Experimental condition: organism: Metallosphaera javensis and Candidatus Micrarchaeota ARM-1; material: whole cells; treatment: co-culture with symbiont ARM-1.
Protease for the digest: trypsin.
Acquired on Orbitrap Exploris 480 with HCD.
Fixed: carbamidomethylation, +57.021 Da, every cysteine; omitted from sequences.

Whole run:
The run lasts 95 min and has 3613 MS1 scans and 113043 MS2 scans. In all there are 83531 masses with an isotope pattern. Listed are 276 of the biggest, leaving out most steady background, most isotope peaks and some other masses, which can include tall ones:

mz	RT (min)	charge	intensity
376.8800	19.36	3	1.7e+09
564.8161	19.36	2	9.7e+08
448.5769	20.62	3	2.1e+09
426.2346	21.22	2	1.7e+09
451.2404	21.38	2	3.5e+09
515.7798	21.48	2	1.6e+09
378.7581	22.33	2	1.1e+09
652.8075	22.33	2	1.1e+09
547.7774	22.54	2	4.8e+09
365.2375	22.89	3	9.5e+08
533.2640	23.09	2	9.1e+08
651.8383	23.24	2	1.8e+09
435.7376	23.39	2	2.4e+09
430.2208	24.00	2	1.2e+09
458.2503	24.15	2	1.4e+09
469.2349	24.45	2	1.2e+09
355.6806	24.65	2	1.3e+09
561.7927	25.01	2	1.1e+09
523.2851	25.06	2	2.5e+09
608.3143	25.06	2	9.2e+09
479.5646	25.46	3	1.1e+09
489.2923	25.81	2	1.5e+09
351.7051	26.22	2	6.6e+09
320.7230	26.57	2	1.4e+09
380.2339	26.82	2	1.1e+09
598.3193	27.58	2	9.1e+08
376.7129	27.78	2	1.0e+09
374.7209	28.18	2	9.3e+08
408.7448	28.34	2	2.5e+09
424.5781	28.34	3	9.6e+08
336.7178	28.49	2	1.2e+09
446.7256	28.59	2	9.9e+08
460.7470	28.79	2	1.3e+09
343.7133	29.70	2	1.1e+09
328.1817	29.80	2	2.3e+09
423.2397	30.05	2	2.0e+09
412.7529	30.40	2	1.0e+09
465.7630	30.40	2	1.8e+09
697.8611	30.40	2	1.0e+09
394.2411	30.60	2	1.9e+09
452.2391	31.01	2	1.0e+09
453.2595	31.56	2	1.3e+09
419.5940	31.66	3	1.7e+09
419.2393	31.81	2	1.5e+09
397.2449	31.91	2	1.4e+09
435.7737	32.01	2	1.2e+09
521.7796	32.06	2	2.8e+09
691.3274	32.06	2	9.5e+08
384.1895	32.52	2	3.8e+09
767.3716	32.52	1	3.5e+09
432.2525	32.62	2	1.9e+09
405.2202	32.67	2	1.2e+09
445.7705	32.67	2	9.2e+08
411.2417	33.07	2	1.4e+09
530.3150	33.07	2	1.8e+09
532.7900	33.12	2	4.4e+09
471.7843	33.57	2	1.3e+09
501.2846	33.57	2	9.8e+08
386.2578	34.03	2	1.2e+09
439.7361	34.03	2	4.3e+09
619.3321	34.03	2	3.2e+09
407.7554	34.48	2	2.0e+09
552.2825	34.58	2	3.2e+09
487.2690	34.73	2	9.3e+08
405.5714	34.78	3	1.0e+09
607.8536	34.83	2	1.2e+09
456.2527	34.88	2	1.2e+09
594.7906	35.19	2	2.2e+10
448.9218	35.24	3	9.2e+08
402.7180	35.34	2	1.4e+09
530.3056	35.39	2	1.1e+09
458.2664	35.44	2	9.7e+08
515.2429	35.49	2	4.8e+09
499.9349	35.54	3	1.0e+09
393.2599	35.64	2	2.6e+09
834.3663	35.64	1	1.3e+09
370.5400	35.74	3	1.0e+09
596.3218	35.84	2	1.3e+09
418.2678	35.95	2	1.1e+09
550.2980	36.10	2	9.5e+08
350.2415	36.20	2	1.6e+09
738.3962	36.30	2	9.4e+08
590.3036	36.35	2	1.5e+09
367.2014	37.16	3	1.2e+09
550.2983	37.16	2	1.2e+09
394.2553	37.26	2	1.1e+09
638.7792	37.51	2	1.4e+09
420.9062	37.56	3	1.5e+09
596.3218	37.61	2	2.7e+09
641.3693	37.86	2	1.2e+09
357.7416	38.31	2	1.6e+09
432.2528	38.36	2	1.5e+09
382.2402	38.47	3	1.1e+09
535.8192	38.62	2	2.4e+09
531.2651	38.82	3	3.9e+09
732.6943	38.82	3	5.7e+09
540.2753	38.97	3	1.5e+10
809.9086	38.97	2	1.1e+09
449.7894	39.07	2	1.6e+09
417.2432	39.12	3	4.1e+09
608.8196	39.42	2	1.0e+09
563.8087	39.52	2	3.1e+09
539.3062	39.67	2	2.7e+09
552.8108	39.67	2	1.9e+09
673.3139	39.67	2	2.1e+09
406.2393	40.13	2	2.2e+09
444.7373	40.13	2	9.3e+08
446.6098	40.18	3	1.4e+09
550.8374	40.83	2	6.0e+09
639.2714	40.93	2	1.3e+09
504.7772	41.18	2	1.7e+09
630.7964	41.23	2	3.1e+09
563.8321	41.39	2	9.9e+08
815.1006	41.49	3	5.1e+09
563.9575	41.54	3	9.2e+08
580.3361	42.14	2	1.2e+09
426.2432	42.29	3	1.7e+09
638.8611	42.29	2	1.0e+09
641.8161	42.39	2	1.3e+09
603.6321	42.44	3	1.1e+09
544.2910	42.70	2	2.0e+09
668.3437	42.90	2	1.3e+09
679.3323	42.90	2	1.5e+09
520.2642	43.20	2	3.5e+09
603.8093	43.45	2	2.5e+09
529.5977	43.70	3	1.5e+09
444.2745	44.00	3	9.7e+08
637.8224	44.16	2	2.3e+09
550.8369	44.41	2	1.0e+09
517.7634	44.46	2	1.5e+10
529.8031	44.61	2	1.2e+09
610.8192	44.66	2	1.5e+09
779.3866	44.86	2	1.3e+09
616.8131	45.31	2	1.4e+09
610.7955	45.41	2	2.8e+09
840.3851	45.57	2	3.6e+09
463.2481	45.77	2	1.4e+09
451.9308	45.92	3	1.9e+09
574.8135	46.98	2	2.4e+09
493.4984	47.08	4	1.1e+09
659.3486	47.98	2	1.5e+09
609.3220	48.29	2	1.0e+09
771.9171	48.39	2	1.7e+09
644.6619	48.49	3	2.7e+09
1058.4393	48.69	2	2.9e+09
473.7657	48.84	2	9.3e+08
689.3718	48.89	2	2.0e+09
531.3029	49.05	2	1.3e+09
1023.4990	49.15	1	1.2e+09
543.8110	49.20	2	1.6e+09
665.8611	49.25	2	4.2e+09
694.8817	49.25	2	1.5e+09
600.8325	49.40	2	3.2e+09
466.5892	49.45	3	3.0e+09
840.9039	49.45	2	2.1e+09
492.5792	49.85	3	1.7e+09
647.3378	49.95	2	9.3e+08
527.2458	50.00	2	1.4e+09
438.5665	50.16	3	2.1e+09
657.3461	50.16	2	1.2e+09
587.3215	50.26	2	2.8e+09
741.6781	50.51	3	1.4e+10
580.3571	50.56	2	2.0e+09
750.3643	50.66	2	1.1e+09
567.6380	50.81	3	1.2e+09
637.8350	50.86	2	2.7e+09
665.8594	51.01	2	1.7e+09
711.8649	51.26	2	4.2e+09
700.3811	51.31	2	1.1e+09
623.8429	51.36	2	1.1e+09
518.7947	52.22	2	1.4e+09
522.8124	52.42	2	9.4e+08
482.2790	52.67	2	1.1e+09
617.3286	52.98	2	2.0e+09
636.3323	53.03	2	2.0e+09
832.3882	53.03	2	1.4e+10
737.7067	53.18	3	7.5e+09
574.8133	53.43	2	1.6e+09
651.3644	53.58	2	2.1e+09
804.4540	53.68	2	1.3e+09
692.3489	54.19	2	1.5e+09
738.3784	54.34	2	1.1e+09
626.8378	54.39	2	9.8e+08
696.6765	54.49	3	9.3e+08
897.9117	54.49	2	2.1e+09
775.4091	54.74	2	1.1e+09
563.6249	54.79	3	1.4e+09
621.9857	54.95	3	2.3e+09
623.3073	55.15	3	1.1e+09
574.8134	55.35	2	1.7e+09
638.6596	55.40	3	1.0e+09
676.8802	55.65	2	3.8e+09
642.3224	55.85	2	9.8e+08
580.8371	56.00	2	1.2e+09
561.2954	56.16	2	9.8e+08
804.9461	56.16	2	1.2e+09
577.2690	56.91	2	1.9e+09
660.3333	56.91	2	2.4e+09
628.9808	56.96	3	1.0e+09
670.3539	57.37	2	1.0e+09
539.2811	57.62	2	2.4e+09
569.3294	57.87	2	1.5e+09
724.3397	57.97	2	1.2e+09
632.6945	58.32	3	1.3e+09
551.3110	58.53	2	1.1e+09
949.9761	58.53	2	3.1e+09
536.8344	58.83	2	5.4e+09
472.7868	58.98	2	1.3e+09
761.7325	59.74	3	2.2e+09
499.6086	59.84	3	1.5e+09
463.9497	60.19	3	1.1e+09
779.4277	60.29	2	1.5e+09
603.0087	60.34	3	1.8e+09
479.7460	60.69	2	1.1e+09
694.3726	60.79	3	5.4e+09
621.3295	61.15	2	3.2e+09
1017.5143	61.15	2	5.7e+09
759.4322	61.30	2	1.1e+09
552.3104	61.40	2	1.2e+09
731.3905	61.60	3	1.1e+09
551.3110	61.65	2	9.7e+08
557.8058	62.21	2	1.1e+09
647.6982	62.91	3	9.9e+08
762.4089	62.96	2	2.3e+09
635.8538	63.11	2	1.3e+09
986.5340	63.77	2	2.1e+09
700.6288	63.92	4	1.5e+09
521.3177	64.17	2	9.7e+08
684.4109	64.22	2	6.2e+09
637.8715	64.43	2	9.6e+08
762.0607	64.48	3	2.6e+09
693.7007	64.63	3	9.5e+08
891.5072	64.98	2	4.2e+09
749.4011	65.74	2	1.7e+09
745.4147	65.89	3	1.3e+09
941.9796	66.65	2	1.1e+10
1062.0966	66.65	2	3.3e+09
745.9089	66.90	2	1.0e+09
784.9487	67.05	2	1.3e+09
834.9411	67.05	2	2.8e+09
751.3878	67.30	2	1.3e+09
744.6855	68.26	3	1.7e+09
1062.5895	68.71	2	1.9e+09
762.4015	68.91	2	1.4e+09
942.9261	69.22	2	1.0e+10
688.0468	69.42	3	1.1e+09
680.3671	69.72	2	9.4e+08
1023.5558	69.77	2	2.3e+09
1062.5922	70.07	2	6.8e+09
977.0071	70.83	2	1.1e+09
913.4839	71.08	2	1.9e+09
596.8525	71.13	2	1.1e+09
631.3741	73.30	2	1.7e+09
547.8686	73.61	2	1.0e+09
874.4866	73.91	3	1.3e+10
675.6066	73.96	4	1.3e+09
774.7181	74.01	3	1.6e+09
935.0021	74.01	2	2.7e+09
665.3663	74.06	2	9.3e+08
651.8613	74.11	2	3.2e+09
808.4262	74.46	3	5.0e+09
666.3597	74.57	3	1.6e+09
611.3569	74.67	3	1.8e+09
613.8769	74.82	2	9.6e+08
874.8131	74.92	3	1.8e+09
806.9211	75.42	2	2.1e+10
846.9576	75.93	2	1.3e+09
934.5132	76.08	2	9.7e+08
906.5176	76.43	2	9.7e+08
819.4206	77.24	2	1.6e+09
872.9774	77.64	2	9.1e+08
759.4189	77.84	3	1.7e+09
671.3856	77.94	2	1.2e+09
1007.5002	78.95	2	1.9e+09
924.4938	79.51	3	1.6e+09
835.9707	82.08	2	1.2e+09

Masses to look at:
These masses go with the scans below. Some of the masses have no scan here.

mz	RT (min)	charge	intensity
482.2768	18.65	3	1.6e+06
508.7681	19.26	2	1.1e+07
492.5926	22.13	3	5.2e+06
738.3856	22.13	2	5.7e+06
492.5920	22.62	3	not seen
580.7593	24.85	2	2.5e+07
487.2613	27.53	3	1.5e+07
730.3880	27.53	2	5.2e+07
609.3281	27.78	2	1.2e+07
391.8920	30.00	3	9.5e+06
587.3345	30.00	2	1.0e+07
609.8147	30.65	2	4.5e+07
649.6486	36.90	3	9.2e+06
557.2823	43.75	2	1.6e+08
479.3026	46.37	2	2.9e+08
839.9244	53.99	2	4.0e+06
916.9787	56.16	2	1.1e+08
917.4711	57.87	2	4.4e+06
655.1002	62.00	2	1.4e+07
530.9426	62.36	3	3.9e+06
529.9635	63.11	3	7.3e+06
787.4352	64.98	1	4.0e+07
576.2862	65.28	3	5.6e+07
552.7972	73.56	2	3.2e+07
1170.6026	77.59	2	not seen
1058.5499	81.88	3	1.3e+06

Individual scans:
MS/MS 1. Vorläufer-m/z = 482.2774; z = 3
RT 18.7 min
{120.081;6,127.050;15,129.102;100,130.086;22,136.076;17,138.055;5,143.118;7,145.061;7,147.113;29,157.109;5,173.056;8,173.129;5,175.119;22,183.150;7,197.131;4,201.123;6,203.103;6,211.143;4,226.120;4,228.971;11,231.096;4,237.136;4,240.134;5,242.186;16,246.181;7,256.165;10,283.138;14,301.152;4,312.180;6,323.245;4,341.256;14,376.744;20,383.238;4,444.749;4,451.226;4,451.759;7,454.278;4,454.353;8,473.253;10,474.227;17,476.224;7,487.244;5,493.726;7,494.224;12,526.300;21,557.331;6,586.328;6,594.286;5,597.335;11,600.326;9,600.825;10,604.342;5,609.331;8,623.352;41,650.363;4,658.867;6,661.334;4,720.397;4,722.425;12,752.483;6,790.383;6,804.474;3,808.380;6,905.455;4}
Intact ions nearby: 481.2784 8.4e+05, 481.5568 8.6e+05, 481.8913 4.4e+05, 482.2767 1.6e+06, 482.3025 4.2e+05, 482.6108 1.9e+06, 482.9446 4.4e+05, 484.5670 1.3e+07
Fragment matches: 129.102 = y_1-H2O; 130.086 = y_1-NH3; 136.076 = imm(Y); 147.113 = y_1; 211.143 = b_2-NH3; 246.181 = y_2; 323.245 = b_3-H2O; 341.256 = b_3; 383.238 = y_3; 444.749 = y_7++; 473.253 = b_8-H2O++; 557.331 = b_5; 597.335 = y_5; 600.326 = b_10++; 600.825 = y_10-NH3++; 609.331 = y_10++; 658.867 = y_11++; 720.397 = b_6
Matches:
1. KVLSEYKDVHVK (prob. 99%)

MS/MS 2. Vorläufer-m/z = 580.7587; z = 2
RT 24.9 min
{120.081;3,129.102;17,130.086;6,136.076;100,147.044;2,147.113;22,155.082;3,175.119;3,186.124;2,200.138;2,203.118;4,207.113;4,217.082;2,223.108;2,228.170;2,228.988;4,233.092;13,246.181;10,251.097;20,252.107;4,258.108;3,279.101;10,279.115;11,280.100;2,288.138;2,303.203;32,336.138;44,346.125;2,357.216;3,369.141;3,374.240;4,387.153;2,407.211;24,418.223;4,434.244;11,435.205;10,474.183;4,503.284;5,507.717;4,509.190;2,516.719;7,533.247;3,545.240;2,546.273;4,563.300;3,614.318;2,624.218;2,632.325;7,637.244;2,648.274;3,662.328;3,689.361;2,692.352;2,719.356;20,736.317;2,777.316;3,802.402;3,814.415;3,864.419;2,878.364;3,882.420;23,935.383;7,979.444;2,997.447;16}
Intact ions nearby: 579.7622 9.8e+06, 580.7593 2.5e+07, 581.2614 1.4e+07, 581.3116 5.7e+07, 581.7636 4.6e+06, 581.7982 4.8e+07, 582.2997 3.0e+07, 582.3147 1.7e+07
Fragment matches: 129.102 = y_1-H2O; 130.086 = y_1-NH3; 136.076 = imm(Y); 147.113 = y_1; 217.082 = internal-SE; 228.170 = y_2-H2O; 246.181 = y_2; 258.108 = internal-EQ; 279.101 = b_2; 346.125 = internal-SEE; 357.216 = y_3-NH3; 369.141 = internal-EEQ-H2O; 374.240 = y_3; 387.153 = internal-EEQ; 474.183 = internal-SEEQ; 503.284 = y_4; 509.190 = internal-YSEE; 614.318 = y_5-H2O; 632.325 = y_5; 719.356 = y_6; 882.420 = y_7; 979.444 = y_8-H2O; 997.447 = y_8
Matches:
1. YDYSEEQVK (prob. 99%)

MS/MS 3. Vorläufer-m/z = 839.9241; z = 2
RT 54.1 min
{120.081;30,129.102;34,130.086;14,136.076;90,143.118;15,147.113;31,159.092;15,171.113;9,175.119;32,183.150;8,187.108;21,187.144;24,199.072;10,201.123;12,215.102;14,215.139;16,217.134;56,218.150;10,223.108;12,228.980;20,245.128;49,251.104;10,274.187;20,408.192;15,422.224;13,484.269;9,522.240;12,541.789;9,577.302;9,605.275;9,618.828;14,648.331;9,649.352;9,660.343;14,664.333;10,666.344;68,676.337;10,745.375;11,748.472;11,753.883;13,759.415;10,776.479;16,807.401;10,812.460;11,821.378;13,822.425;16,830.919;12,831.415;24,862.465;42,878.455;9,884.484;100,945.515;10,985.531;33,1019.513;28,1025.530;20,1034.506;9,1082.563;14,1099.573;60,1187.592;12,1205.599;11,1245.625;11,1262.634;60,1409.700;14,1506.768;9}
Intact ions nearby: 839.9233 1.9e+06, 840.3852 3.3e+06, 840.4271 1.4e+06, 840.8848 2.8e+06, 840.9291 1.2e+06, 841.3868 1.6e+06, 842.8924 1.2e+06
Fragment matches: 120.081 = imm(F); 136.076 = imm(Y); 175.119 = y_1; 408.192 = internal-PFY; 484.269 = y_8-H2O++; 745.375 = y_12-NH3++; 753.883 = y_12++; 830.919 = precursor-H2O++; 831.415 = precursor-NH3++; 884.484 = y_7; 985.531 = y_8; 1099.573 = y_9; 1245.625 = y_10-NH3; 1262.634 = y_10; 1409.700 = y_11; 1506.768 = y_12
Matches:
1. ATPFYNTPIEEIQR (prob. 99%)

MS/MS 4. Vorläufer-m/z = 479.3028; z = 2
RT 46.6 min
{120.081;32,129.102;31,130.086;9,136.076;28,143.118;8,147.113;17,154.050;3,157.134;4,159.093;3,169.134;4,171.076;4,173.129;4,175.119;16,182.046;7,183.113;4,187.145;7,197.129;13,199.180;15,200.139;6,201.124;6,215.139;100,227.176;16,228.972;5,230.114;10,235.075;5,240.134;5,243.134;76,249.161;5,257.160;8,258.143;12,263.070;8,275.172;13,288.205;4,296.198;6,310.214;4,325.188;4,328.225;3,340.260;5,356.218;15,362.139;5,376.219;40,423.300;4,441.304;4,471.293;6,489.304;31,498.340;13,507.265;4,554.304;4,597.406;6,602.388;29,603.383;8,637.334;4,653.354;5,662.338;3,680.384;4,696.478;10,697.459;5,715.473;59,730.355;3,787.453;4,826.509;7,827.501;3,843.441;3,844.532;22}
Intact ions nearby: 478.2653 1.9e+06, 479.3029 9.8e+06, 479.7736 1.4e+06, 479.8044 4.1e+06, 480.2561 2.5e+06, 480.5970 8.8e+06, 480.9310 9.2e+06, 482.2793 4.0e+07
Fragment matches: 129.102 = y_1-H2O; 130.086 = y_1-NH3; 147.113 = y_1; 199.180 = internal-LL-CO; 215.139 = a_2; 227.176 = internal-LL; 230.114 = internal-TQ; 243.134 = b_2; 257.160 = y_2-H2O; 258.143 = y_2-NH3; 275.172 = y_2; 328.225 = a_3; 340.260 = internal-LLL; 356.218 = b_3; 376.219 = y_3; 471.293 = y_4-H2O; 489.304 = y_4; 602.388 = y_5; 697.459 = y_6-H2O; 715.473 = y_6; 826.509 = y_7-H2O
Matches:
1. LELLLTQK (prob. 99%)

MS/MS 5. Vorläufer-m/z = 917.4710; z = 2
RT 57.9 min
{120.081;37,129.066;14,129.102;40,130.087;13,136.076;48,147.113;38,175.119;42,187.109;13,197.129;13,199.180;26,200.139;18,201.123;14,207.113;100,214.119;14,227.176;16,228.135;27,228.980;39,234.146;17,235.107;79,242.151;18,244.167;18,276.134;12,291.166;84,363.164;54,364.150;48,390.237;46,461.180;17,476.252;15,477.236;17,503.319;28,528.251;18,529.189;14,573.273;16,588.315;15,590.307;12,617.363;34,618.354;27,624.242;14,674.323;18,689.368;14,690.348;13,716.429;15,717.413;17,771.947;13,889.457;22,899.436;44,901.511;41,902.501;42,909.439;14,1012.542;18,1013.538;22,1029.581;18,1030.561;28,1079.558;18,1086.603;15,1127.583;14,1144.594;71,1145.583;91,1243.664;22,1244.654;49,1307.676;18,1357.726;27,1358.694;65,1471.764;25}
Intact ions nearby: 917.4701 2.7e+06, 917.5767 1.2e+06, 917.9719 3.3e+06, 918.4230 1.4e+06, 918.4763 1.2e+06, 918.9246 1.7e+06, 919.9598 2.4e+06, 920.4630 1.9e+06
Fragment matches: 120.081 = imm(F); 129.102 = y_1-H2O; 130.087 = y_1-NH3; 147.113 = y_1; 200.139 = internal-QV-CO; 207.113 = a_2; 214.119 = internal-VN; 228.135 = internal-QV; 234.146 = y_2; 235.107 = b_2; 242.151 = internal-QL; 276.134 = internal-FQ; 291.166 = y_3; 363.164 = b_3; 390.237 = y_4; 476.252 = b_4; 503.319 = y_5; 573.273 = b_5-H2O; 617.363 = y_6; 690.348 = b_6; 716.429 = y_7; 901.511 = y_9; 1012.542 = y_10-NH3; 1013.538 = y_10-NH3 isotope; 1029.581 = y_10; 1127.583 = y_11-NH3; 1144.594 = y_11; 1243.664 = y_12; 1358.694 = y_13; 1471.764 = y_14
Matches:
1. SFQLN[+0.9840]VDQGQVNLVGSK (prob. 35%)
2. SFQLNVDQGQ[+0.9840]VNLVGSK (prob. 25%)
3. SFQLNVDQ[+0.9840]GQVNLVGSK (prob. 20%)
4. SFQLNVDQGQVN[+0.9840]LVGSK (prob. 10%)

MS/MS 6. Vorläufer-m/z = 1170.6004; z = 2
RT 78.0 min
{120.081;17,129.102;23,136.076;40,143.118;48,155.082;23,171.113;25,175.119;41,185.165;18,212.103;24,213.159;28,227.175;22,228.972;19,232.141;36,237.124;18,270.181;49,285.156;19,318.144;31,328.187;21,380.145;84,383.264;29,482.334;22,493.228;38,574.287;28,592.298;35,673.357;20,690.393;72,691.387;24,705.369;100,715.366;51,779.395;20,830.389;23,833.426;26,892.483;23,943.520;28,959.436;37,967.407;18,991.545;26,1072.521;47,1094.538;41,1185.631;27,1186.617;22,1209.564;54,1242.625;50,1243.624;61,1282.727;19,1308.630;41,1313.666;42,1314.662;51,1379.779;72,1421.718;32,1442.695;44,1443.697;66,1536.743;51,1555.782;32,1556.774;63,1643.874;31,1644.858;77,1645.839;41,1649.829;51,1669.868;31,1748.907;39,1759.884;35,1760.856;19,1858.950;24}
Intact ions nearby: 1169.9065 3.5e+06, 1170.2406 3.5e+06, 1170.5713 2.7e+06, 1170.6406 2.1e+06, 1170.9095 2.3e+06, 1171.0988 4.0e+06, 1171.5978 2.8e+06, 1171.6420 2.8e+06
Fragment matches: 120.081 = imm(F); 136.076 = imm(Y); 175.119 = y_1; 232.141 = y_2; 237.124 = a_2; 328.187 = internal-DLV; 380.145 = b_3; 493.228 = b_4; 574.287 = b_5-H2O; 592.298 = b_5; 673.357 = b_6-H2O; 705.369 = y_6; 833.426 = y_7; 1094.538 = y_9; 1209.564 = y_10; 1308.630 = y_11; 1421.718 = y_12; 1536.743 = y_13; 1649.829 = y_14; 1748.907 = y_15
Matches:
1. TYDLVVLDLVDNFQPNYVGR (prob. 99%)

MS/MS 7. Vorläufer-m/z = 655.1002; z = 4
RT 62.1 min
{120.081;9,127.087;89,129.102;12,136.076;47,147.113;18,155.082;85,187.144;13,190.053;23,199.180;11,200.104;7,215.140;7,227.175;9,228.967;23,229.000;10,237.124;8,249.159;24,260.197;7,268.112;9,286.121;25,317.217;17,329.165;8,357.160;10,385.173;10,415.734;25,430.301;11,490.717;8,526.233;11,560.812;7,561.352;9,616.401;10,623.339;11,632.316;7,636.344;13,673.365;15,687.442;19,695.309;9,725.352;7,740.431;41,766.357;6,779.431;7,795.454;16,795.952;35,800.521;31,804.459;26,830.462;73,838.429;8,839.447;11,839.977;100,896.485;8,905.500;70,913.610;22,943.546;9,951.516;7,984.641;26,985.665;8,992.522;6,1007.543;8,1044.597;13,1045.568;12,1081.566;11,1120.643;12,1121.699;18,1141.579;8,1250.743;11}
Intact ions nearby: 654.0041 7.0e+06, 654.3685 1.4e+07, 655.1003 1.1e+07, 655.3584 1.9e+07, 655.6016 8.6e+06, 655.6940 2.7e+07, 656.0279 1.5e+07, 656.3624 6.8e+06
Fragment matches: 129.102 = y_1-H2O; 136.076 = imm(Y); 147.113 = y_1; 249.159 = a_2; 415.734 = y_7++; 673.365 = y_12++; 830.462 = y_7; 943.546 = y_8; 1044.597 = y_9; 1141.579 = b_10-H2O
Matches:
1. YIELHGLTMTLSDVTIPE[+14.0157]EATK[+14.0157]K (prob. 15%)
2. YIELHGLTMTLSDVTIPEE[+14.0157]ATK[+14.0157]K (prob. 15%)
3. YIELHGLTMTLSDVTIPE[+14.0157]E[+14.0157]ATKK (prob. 5%)
4. none of these (prob. 65%)

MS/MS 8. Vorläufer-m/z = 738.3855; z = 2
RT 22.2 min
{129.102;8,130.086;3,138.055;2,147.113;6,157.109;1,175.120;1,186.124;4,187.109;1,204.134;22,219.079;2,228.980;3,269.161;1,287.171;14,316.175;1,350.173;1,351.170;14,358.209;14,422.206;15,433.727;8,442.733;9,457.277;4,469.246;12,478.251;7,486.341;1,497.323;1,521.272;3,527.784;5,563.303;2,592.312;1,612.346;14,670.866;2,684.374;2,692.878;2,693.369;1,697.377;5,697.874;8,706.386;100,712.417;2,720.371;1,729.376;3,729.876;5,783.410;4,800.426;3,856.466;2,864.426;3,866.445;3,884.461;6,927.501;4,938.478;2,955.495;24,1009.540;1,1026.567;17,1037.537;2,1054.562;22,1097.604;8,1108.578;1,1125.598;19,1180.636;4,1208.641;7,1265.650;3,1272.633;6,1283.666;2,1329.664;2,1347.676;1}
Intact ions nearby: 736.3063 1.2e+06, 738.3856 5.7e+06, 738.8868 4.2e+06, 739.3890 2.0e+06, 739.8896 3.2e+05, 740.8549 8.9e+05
Fragment matches: 129.102 = y_1-H2O; 130.086 = y_1-NH3; 147.113 = y_1; 186.124 = y_2-H2O; 187.109 = y_2-NH3; 204.134 = y_2; 219.079 = internal-AM[+15.9949]; 287.171 = y_3-CH4SO; 351.170 = y_3; 358.209 = y_4-CH4SO; 422.206 = y_4; 433.727 = b_8-H2O++; 442.733 = b_8++; 457.277 = y_5-CH4SO; 469.246 = b_9-H2O++; 478.251 = b_9++; 497.323 = b_4; 521.272 = y_5; 527.784 = b_10++; 563.303 = b_11++; 592.312 = y_6; 612.346 = b_5; 706.386 = precursor-CH4SO++; 729.376 = precursor-H2O++; 729.876 = precursor-NH3++; 783.410 = b_7; 800.426 = y_9-CH4SO; 856.466 = a_8; 864.426 = y_9; 866.445 = b_8-H2O; 884.461 = b_8; 927.501 = a_9; 955.495 = b_9; 1026.567 = a_10; 1037.537 = b_10-NH3; 1054.562 = b_10; 1097.604 = a_11; 1108.578 = b_11-NH3; 1125.598 = b_11; 1208.641 = b_12-CH4SO; 1265.650 = b_13-CH4SO; 1272.633 = b_12; 1329.664 = b_13
Matches:
1. RIQVDGNTAVAM[+15.9949]GK (prob. 99%)

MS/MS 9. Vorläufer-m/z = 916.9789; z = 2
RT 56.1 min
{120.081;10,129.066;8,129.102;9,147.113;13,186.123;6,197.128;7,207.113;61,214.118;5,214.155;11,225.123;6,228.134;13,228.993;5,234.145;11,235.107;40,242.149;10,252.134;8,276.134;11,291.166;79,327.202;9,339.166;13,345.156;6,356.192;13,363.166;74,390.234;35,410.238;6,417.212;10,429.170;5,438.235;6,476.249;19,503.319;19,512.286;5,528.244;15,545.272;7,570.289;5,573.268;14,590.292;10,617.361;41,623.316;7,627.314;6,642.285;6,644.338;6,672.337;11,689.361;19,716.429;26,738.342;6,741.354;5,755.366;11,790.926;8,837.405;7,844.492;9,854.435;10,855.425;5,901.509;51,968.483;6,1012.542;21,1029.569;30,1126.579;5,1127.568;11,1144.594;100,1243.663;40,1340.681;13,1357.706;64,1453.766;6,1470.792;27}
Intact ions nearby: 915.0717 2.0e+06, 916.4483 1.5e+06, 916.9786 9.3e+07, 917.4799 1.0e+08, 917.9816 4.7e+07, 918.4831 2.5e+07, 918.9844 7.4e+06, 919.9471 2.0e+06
Fragment matches: 120.081 = imm(F); 129.102 = y_1-H2O; 147.113 = y_1; 186.123 = internal-NV-CO; 207.113 = a_2; 214.118 = internal-NV; 214.155 = internal-QL-CO; 228.134 = internal-LN; 234.145 = y_2; 235.107 = b_2; 242.149 = internal-QL; 276.134 = internal-FQ; 291.166 = y_3; 327.202 = internal-LNV; 345.156 = b_3-H2O; 356.192 = internal-QLN; 363.166 = b_3; 390.234 = y_4; 429.170 = internal-DQGQ; 476.249 = b_4; 503.319 = y_5; 573.268 = b_5-NH3; 590.292 = b_5; 617.361 = y_6; 672.337 = b_6-NH3; 689.361 = b_6; 716.429 = y_7; 790.926 = y_15-H2O++; 844.492 = y_8; 901.509 = y_9; 1012.542 = y_10-NH3; 1029.569 = y_10; 1126.579 = y_11-H2O; 1127.568 = y_11-NH3; 1144.594 = y_11; 1243.663 = y_12; 1340.681 = y_13-NH3; 1357.706 = y_13; 1453.766 = y_14-NH3; 1470.792 = y_14
Matches:
1. SFQLNVDQGQVNLVGSK (prob. 99%)

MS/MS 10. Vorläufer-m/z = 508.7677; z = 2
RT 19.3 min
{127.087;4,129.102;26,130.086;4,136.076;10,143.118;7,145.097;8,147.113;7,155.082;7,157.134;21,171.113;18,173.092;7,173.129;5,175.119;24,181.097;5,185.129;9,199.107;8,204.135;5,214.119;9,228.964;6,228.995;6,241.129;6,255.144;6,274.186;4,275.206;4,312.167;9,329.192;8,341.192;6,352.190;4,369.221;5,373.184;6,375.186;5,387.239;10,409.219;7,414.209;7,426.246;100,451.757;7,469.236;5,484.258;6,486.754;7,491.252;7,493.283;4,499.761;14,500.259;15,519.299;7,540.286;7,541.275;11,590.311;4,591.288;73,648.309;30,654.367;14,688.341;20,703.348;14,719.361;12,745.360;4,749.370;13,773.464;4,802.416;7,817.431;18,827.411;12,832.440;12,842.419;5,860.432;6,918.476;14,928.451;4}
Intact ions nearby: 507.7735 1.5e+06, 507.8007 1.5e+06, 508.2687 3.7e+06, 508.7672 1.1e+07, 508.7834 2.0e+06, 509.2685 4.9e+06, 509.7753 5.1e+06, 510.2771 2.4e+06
Fragment matches: 145.097 = a_2; 155.082 = b_2-H2O; 173.092 = b_2; 175.119 = y_1; 255.144 = y_2-NH3; 312.167 = b_3-NH3; 329.192 = b_3; 369.221 = y_3; 373.184 = b_7++; 409.219 = y_4-NH3; 414.209 = y_7-NH3++; 426.246 = y_4; 499.761 = precursor-H2O++; 500.259 = precursor-H2O++ isotope; 541.275 = y_5; 591.288 = b_5; 648.309 = b_6; 688.341 = y_6; 745.360 = b_7; 827.411 = y_7-NH3; 842.419 = b_8
Matches:
1. ATRFDGPPR (prob. 99%)

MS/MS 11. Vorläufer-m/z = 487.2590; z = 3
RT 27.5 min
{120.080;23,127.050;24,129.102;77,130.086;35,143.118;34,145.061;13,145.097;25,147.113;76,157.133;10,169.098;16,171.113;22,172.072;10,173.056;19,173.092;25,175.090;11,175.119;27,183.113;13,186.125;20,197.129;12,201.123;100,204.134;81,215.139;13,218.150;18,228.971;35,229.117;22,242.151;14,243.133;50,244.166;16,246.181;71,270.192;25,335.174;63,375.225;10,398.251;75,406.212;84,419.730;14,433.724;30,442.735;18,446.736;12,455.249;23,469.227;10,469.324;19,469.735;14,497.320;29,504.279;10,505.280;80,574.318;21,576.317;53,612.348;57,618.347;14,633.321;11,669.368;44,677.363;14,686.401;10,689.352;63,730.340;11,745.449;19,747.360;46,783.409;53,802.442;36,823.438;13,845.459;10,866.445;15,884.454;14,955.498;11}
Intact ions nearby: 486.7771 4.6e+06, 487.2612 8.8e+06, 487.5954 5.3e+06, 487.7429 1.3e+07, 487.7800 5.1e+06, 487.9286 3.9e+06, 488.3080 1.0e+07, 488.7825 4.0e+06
Against scan 8, this peptide measures about 16.00 Da lighter. Recurring here: scan 8's b_4, b_5, b_7, b_8, b_8++, b_9, y_1 and y_2. Moved by the same mass: scan 8's y_3 to 335.174, y_4 to 406.212, y_5 to 505.280, y_6 to 576.317.
Fragment matches: 129.102 = y_1-H2O; 130.086 = y_1-NH3; 143.118 = internal-AV-CO; 145.061 = internal-DG-CO; 145.097 = internal-TA-CO; 147.113 = y_1; 171.113 = internal-AV; 172.072 = internal-GN; 173.056 = internal-DG; 173.092 = internal-TA; 186.125 = y_2-H2O; 204.134 = y_2; 242.151 = internal-IQ; 270.192 = b_2; 335.174 = y_3; 398.251 = b_3; 406.212 = y_4; 433.724 = b_8-H2O++; 442.735 = b_8++; 469.324 = a_4; 469.735 = b_9-NH3++; 497.320 = b_4; 505.280 = y_5; 576.317 = y_6; 612.348 = b_5; 669.368 = b_6; 677.363 = y_7; 783.409 = b_7; 866.445 = b_8-H2O; 884.454 = b_8; 955.498 = b_9
Matches:
1. RIQVDGNTAVAMGK (prob. 99%)

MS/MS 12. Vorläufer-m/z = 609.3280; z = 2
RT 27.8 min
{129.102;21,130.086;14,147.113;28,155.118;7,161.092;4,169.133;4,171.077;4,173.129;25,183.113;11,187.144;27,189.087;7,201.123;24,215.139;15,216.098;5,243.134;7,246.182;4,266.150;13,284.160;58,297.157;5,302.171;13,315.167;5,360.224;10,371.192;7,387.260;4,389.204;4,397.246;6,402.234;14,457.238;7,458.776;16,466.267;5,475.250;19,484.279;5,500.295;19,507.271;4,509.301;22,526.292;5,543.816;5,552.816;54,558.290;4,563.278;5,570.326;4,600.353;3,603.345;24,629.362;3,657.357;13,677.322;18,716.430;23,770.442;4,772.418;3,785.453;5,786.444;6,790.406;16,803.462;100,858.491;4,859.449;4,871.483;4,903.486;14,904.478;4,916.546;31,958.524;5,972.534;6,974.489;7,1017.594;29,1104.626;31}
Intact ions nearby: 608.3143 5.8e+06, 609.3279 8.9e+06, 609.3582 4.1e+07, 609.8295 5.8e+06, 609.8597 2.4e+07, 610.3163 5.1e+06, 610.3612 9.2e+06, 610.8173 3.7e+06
Fragment matches: 297.157 = b_3-H2O; 315.167 = b_3; 507.271 = y_9-H2O++; 563.278 = y_5; 677.322 = y_6; 790.406 = y_7; 903.486 = y_8
Matches:
1. VSQLINSATER (prob. 90%)

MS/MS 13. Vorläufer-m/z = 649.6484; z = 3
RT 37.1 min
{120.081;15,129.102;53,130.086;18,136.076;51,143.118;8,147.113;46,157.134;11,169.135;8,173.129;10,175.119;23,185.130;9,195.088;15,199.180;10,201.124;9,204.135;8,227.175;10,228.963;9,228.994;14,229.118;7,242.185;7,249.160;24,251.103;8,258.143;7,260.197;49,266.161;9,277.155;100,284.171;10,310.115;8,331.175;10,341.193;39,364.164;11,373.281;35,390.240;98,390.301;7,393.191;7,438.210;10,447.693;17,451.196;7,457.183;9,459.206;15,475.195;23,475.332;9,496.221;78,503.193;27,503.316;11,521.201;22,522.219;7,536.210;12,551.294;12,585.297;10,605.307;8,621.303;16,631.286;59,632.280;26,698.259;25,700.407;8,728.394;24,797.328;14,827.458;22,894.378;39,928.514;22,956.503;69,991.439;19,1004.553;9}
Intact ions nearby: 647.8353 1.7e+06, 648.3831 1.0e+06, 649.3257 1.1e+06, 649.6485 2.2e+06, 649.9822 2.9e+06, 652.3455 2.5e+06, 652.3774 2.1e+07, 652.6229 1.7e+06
Fragment matches: 129.102 = y_1-H2O; 130.086 = y_1-NH3; 147.113 = y_1; 173.129 = a_2; 201.124 = b_2; 204.135 = y_2; 364.164 = y_3; 447.693 = y_8++; 451.196 = y_4; 496.221 = y_9++; 521.201 = y_5-NH3; 698.259 = y_6; 728.394 = b_6; 797.328 = y_7; 827.458 = b_7; 894.378 = y_8; 928.514 = a_8; 956.503 = b_8; 991.439 = y_9
Matches:
1. LSLREEVEPPVCSSCGK (prob. 99%)

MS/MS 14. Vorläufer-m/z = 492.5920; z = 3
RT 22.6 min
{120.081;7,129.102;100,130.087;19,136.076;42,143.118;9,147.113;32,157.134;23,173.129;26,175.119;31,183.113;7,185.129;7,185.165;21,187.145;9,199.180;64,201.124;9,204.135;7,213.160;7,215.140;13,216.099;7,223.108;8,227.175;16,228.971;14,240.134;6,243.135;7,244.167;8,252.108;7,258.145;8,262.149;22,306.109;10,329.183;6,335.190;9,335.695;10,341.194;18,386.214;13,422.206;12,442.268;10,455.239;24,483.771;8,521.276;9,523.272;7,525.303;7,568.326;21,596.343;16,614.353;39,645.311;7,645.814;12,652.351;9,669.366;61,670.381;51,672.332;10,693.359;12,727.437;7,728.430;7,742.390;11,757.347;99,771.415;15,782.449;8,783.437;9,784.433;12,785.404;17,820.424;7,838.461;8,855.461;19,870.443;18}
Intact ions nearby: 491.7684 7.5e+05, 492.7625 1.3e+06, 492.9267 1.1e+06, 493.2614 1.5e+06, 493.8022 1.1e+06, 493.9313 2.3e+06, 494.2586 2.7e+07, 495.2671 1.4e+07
Same neutral mass as scan 8, in a different charge state and at about the same time. The peaks in common include scan 8's y_1, y_2, y_4 and y_5.
Fragment matches: 129.102 = y_1-H2O; 130.087 = y_1-NH3; 147.113 = y_1; 204.135 = y_2; 335.190 = b_6++; 422.206 = y_4; 521.276 = y_5; 652.351 = b_6-NH3; 669.366 = b_6; 693.359 = y_7
Matches:
1. RIQVDGNTAVAM[+15.9949]GK (prob. 90%)

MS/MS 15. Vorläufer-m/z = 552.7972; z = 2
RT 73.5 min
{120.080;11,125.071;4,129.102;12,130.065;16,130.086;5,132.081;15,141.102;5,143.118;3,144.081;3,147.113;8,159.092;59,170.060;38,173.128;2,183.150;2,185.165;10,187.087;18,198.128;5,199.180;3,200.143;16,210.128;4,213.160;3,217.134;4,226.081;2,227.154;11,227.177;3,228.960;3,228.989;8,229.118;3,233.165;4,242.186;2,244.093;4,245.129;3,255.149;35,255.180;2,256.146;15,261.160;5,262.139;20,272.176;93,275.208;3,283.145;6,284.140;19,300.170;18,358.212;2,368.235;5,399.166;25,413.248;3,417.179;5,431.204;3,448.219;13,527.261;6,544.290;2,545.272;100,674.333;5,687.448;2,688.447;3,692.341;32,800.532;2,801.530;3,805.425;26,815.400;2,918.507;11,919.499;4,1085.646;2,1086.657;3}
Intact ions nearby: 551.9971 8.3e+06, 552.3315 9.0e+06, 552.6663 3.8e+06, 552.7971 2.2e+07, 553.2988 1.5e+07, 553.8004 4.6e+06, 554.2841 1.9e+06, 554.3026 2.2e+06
Fragment matches: 120.080 = imm(F); 129.102 = y_1-H2O; 130.086 = y_1-NH3; 147.113 = y_1; 159.092 = imm(W); 199.180 = internal-II-CO; 217.134 = internal-FP-CO; 227.177 = internal-II; 233.165 = internal-IF-CO; 245.129 = internal-FP; 256.146 = internal-PW-CO; 261.160 = internal-IF; 262.139 = y_2; 272.176 = a_2; 284.140 = internal-PW; 300.170 = b_2; 358.212 = internal-IFP; 399.166 = internal-PWD; 448.219 = y_3; 527.261 = y_4-H2O; 544.290 = precursor-NH3++; 545.272 = y_4; 674.333 = y_5-H2O; 692.341 = y_5; 805.425 = y_6; 918.507 = y_7
Matches:
1. WIIFPWDK (prob. 99%)

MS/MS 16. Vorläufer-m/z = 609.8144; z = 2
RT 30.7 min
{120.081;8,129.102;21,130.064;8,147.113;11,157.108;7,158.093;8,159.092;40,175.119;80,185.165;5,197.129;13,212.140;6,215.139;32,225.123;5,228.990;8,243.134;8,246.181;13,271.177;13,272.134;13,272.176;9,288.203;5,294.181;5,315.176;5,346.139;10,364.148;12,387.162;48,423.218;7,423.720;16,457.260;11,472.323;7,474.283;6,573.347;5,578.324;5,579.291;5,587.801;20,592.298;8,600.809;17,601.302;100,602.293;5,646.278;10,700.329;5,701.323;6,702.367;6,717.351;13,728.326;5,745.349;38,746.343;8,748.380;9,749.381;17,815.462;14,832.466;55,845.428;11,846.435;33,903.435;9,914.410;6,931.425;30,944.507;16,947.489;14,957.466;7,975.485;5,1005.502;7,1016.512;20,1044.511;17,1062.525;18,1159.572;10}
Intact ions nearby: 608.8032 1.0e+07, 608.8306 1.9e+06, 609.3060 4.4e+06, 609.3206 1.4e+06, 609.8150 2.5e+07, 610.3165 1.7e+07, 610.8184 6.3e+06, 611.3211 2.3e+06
Fragment matches: 157.108 = y_1-H2O; 158.093 = y_1-NH3; 159.092 = imm(W); 175.119 = y_1; 271.177 = y_2-NH3; 272.134 = b_2; 288.203 = y_2; 387.162 = b_3; 457.260 = y_3-NH3; 474.283 = y_3; 573.347 = y_4; 600.809 = precursor-H2O++; 601.302 = precursor-NH3++; 646.278 = b_6; 717.351 = a_7; 728.326 = b_7-NH3; 745.349 = b_7; 832.466 = y_7; 903.435 = a_8; 914.410 = b_8-NH3; 931.425 = b_8; 947.489 = y_8; 1016.512 = a_9; 1044.511 = b_9; 1062.525 = y_9
Matches:
1. RDDGTTVWIR (prob. 99%)

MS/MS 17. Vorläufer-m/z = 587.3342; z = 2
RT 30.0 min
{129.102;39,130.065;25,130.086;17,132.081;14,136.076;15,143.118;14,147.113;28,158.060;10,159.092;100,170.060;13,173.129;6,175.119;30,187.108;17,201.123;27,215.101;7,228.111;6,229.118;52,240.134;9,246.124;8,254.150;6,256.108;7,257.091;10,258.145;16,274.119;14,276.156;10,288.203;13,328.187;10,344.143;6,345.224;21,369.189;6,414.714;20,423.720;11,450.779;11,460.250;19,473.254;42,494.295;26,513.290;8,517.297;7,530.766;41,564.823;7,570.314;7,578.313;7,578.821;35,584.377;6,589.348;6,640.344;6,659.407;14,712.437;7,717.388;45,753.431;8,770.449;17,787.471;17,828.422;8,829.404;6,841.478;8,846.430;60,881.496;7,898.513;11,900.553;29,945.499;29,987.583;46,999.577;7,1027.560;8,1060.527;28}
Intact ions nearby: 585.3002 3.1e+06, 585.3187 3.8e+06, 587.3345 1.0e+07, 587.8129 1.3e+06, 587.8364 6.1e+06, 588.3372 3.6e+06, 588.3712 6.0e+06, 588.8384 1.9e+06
Fragment matches: 129.102 = y_1-H2O; 130.086 = y_1-NH3; 147.113 = y_1; 159.092 = imm(W); 246.124 = a_2; 256.108 = b_2-H2O; 258.145 = y_2-H2O; 274.119 = b_2; 276.156 = y_2; 369.189 = b_3-H2O; 450.779 = y_7++; 494.295 = y_8++; 517.297 = y_4; 578.821 = precursor-NH3++; 640.344 = b_5-NH3; 659.407 = y_5; 753.431 = b_6-NH3; 770.449 = b_6; 787.471 = y_6; 881.496 = b_7-NH3; 898.513 = b_7; 900.553 = y_7; 987.583 = y_8; 1027.560 = b_8
Matches:
1. WSLQK[+14.0157]LQEK (prob. 90%)

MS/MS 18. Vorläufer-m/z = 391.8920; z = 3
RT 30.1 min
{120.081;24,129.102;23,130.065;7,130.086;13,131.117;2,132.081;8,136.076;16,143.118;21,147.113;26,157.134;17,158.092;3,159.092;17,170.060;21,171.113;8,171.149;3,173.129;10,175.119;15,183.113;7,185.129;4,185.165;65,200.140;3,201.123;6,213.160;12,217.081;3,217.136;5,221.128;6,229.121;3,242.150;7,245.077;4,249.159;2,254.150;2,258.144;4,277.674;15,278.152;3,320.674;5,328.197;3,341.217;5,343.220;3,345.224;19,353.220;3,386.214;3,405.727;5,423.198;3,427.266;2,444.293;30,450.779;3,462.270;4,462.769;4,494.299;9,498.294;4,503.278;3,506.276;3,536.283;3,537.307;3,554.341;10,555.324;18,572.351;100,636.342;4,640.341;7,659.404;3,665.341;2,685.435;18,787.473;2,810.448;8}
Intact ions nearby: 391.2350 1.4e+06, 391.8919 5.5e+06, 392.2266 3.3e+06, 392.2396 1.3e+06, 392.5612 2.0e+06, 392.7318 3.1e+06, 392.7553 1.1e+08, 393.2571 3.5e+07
Fragment matches: 129.102 = y_1-H2O; 130.065 = y_2-NH3++; 130.086 = y_1-NH3; 147.113 = y_1; 159.092 = imm(W); 258.144 = y_2-H2O; 320.674 = b_5-NH3++; 386.214 = precursor-NH3+++; 450.779 = y_7++; 494.299 = y_8++; 640.341 = b_5-NH3; 659.404 = y_5; 787.473 = y_6
Matches:
1. WSLQK[+14.0157]LQEK (prob. 40%)
2. none of these (prob. 60%)

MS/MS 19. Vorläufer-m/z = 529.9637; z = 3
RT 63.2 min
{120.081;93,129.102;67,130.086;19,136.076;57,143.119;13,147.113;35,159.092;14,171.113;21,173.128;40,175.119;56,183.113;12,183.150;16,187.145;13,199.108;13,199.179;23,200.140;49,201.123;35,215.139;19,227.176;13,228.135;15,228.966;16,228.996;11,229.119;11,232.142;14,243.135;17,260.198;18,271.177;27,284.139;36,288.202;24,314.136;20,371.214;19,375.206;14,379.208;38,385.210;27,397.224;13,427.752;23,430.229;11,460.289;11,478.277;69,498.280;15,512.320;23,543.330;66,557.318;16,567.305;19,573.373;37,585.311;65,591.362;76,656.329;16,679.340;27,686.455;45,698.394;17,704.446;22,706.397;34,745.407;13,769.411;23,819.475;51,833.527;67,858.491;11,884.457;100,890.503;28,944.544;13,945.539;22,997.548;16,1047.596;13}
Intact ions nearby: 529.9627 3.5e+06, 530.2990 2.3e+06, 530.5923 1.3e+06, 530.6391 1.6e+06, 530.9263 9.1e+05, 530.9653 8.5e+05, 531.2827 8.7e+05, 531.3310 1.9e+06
Fragment matches: 129.102 = y_1-H2O; 130.086 = y_1-NH3; 136.076 = imm(Y); 147.113 = y_1; 159.092 = imm(W); 171.113 = a_2; 199.108 = b_2; 260.198 = y_2; 314.136 = b_3; 385.210 = b_7++; 397.224 = internal-PWL; 543.330 = y_4; 656.329 = b_6; 706.397 = y_5; 769.411 = b_7; 819.475 = y_6; 1047.596 = y_8
Matches:
1. PTDVKDIIYPWLK (prob. 99%)

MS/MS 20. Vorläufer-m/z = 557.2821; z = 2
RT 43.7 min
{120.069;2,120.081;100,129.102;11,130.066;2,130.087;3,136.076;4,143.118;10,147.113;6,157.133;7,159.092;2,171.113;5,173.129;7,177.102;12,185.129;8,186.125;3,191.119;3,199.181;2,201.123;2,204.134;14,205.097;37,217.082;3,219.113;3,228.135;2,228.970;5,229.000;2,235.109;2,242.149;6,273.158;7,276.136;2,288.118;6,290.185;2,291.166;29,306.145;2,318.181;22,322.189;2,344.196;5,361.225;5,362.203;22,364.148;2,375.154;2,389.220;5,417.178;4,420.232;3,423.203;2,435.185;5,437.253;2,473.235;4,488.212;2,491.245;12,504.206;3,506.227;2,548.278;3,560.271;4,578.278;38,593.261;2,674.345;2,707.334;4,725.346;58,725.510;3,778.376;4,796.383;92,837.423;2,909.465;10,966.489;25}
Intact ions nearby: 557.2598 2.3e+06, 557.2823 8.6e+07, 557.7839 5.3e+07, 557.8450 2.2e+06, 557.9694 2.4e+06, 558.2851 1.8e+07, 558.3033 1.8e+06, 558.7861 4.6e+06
Fragment matches: 120.081 = imm(F); 129.102 = y_1-H2O; 130.087 = y_1-NH3; 143.118 = internal-GI-CO; 147.113 = y_1; 157.133 = internal-IA-CO; 171.113 = internal-GI; 177.102 = a_2; 185.129 = internal-IA; 186.125 = y_2-H2O; 191.119 = internal-AF-CO; 204.134 = y_2; 205.097 = b_2; 217.082 = internal-SE; 219.113 = internal-AF; 235.109 = internal-FS; 242.149 = internal-GIA; 273.158 = y_3-H2O; 288.118 = internal-SEA; 290.185 = a_3; 291.166 = y_3; 306.145 = internal-AFS; 318.181 = b_3; 344.196 = y_4-H2O; 361.225 = a_4; 362.203 = y_4; 364.148 = internal-FSE; 375.154 = internal-SEAS; 389.220 = b_4; 435.185 = internal-AFSE; 473.235 = y_5-H2O; 491.245 = y_5; 548.278 = precursor-H2O++; 560.271 = y_6-H2O; 578.278 = y_6; 707.334 = y_7-H2O; 725.346 = y_7; 778.376 = y_8-H2O; 796.383 = y_8; 909.465 = y_9; 966.489 = y_10
Matches:
1. FGIAFSEASGK (prob. 99%)

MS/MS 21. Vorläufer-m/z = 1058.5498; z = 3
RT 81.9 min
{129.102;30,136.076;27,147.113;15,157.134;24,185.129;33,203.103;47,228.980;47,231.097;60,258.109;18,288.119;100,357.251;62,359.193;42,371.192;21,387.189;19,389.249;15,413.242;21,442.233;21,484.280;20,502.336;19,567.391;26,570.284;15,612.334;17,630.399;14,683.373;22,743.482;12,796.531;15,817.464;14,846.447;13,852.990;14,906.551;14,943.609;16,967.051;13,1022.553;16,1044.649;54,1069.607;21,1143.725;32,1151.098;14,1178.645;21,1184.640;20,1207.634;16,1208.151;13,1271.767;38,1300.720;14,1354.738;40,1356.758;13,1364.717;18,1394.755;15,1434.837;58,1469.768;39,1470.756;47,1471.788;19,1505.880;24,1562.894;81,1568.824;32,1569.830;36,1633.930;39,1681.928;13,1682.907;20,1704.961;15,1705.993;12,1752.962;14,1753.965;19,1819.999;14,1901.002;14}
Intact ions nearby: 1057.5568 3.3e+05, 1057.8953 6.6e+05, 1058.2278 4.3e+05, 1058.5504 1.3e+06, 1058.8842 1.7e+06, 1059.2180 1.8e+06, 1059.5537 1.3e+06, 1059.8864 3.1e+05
Fragment matches: 129.102 = y_1-H2O; 136.076 = imm(Y); 147.113 = y_1; 203.103 = a_2; 231.097 = b_2; 288.119 = b_3; 359.193 = a_4; 387.189 = b_4; 389.249 = y_3; 413.242 = internal-VIEA; 502.336 = y_4; 630.399 = y_5; 743.482 = y_6; 906.551 = y_7; 1069.607 = y_8; 1184.640 = y_9; 1354.738 = y_11; 1469.768 = y_12; 1568.824 = y_13; 1569.830 = y_13 isotope; 1681.928 = y_14; 1752.962 = y_15; 1753.965 = y_15 isotope
Matches:
1. TEGVSTSVIEASIM[+15.9949]ALVDGLDYYLQLNKK (prob. 99%)

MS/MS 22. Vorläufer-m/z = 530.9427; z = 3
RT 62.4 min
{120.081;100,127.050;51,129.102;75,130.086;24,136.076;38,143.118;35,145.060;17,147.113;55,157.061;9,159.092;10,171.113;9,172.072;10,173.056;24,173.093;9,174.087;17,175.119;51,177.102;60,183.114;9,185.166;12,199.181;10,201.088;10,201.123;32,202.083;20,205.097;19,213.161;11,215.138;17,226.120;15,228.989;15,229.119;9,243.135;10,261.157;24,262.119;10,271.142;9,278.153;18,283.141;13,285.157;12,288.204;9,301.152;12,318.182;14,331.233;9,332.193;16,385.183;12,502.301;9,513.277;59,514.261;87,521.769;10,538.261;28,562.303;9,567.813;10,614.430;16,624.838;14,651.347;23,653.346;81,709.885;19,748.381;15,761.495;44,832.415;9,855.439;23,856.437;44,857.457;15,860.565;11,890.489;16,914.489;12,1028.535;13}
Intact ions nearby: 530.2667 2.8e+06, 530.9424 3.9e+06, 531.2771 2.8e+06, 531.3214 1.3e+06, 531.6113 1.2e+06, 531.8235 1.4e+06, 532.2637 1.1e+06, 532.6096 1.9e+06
Fragment matches: 129.102 = y_1-H2O; 130.086 = y_1-NH3; 145.060 = a_2; 147.113 = y_1; 159.092 = imm(W); 173.056 = b_2; 278.153 = y_2; 285.157 = internal-LGN; 562.303 = y_5; 567.813 = y_9++; 624.838 = y_10++; 653.346 = y_11++; 709.885 = y_12++; 748.381 = y_6; 890.489 = y_7
Matches:
1. GDLGNMLK[+14.0157]WGLNMK (prob. 90%)

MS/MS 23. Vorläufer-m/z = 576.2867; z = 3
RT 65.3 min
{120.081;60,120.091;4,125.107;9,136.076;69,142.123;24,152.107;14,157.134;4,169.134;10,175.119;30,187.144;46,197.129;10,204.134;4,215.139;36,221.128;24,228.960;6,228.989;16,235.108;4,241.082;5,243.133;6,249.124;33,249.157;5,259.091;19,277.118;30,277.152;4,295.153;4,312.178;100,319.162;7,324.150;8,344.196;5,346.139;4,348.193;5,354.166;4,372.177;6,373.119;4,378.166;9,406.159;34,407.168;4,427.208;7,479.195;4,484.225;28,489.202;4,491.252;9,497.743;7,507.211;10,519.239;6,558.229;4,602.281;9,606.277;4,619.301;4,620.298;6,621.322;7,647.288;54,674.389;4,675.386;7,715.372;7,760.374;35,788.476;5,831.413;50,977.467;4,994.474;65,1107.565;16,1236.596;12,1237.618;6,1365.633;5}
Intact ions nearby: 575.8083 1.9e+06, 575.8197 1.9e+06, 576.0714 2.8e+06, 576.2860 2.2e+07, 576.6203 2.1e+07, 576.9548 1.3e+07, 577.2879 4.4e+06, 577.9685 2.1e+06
Fragment matches: none made
Matches: unassigned

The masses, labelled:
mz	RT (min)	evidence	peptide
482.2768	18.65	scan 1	KVLSEYKDVHVK
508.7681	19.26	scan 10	ATRFDGPPR
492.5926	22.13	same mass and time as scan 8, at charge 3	RIQVDGNTAVAM[+15.9949]GK
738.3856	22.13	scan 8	RIQVDGNTAVAM[+15.9949]GK
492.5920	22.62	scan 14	RIQVDGNTAVAM[+15.9949]GK
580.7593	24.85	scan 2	YDYSEEQVK
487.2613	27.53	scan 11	RIQVDGNTAVAMGK
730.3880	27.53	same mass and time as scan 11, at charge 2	RIQVDGNTAVAMGK
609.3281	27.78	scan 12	VSQLINSATER
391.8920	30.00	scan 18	WSLQK[+14.0157]LQEK (only a guess)
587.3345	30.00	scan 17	WSLQK[+14.0157]LQEK
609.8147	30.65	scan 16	RDDGTTVWIR
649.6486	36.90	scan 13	LSLREEVEPPVCSSCGK
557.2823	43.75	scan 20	FGIAFSEASGK
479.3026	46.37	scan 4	LELLLTQK
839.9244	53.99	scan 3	ATPFYNTPIEEIQR
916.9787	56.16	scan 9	SFQLNVDQGQVNLVGSK
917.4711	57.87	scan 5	SFQLN[+0.9840]VDQGQVNLVGSK (site uncertain)
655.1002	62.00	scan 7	YIELHGLTMTLSDVTIPE[+14.0157]EATK[+14.0157]K (only a guess)
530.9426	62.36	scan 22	GDLGNMLK[+14.0157]WGLNMK
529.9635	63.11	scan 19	PTDVKDIIYPWLK
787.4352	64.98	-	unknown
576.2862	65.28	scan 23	unknown
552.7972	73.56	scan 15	WIIFPWDK
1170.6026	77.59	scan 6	TYDLVVLDLVDNFQPNYVGR
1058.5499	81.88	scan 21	TEGVSTSVIEASIM[+15.9949]ALVDGLDYYLQLNKK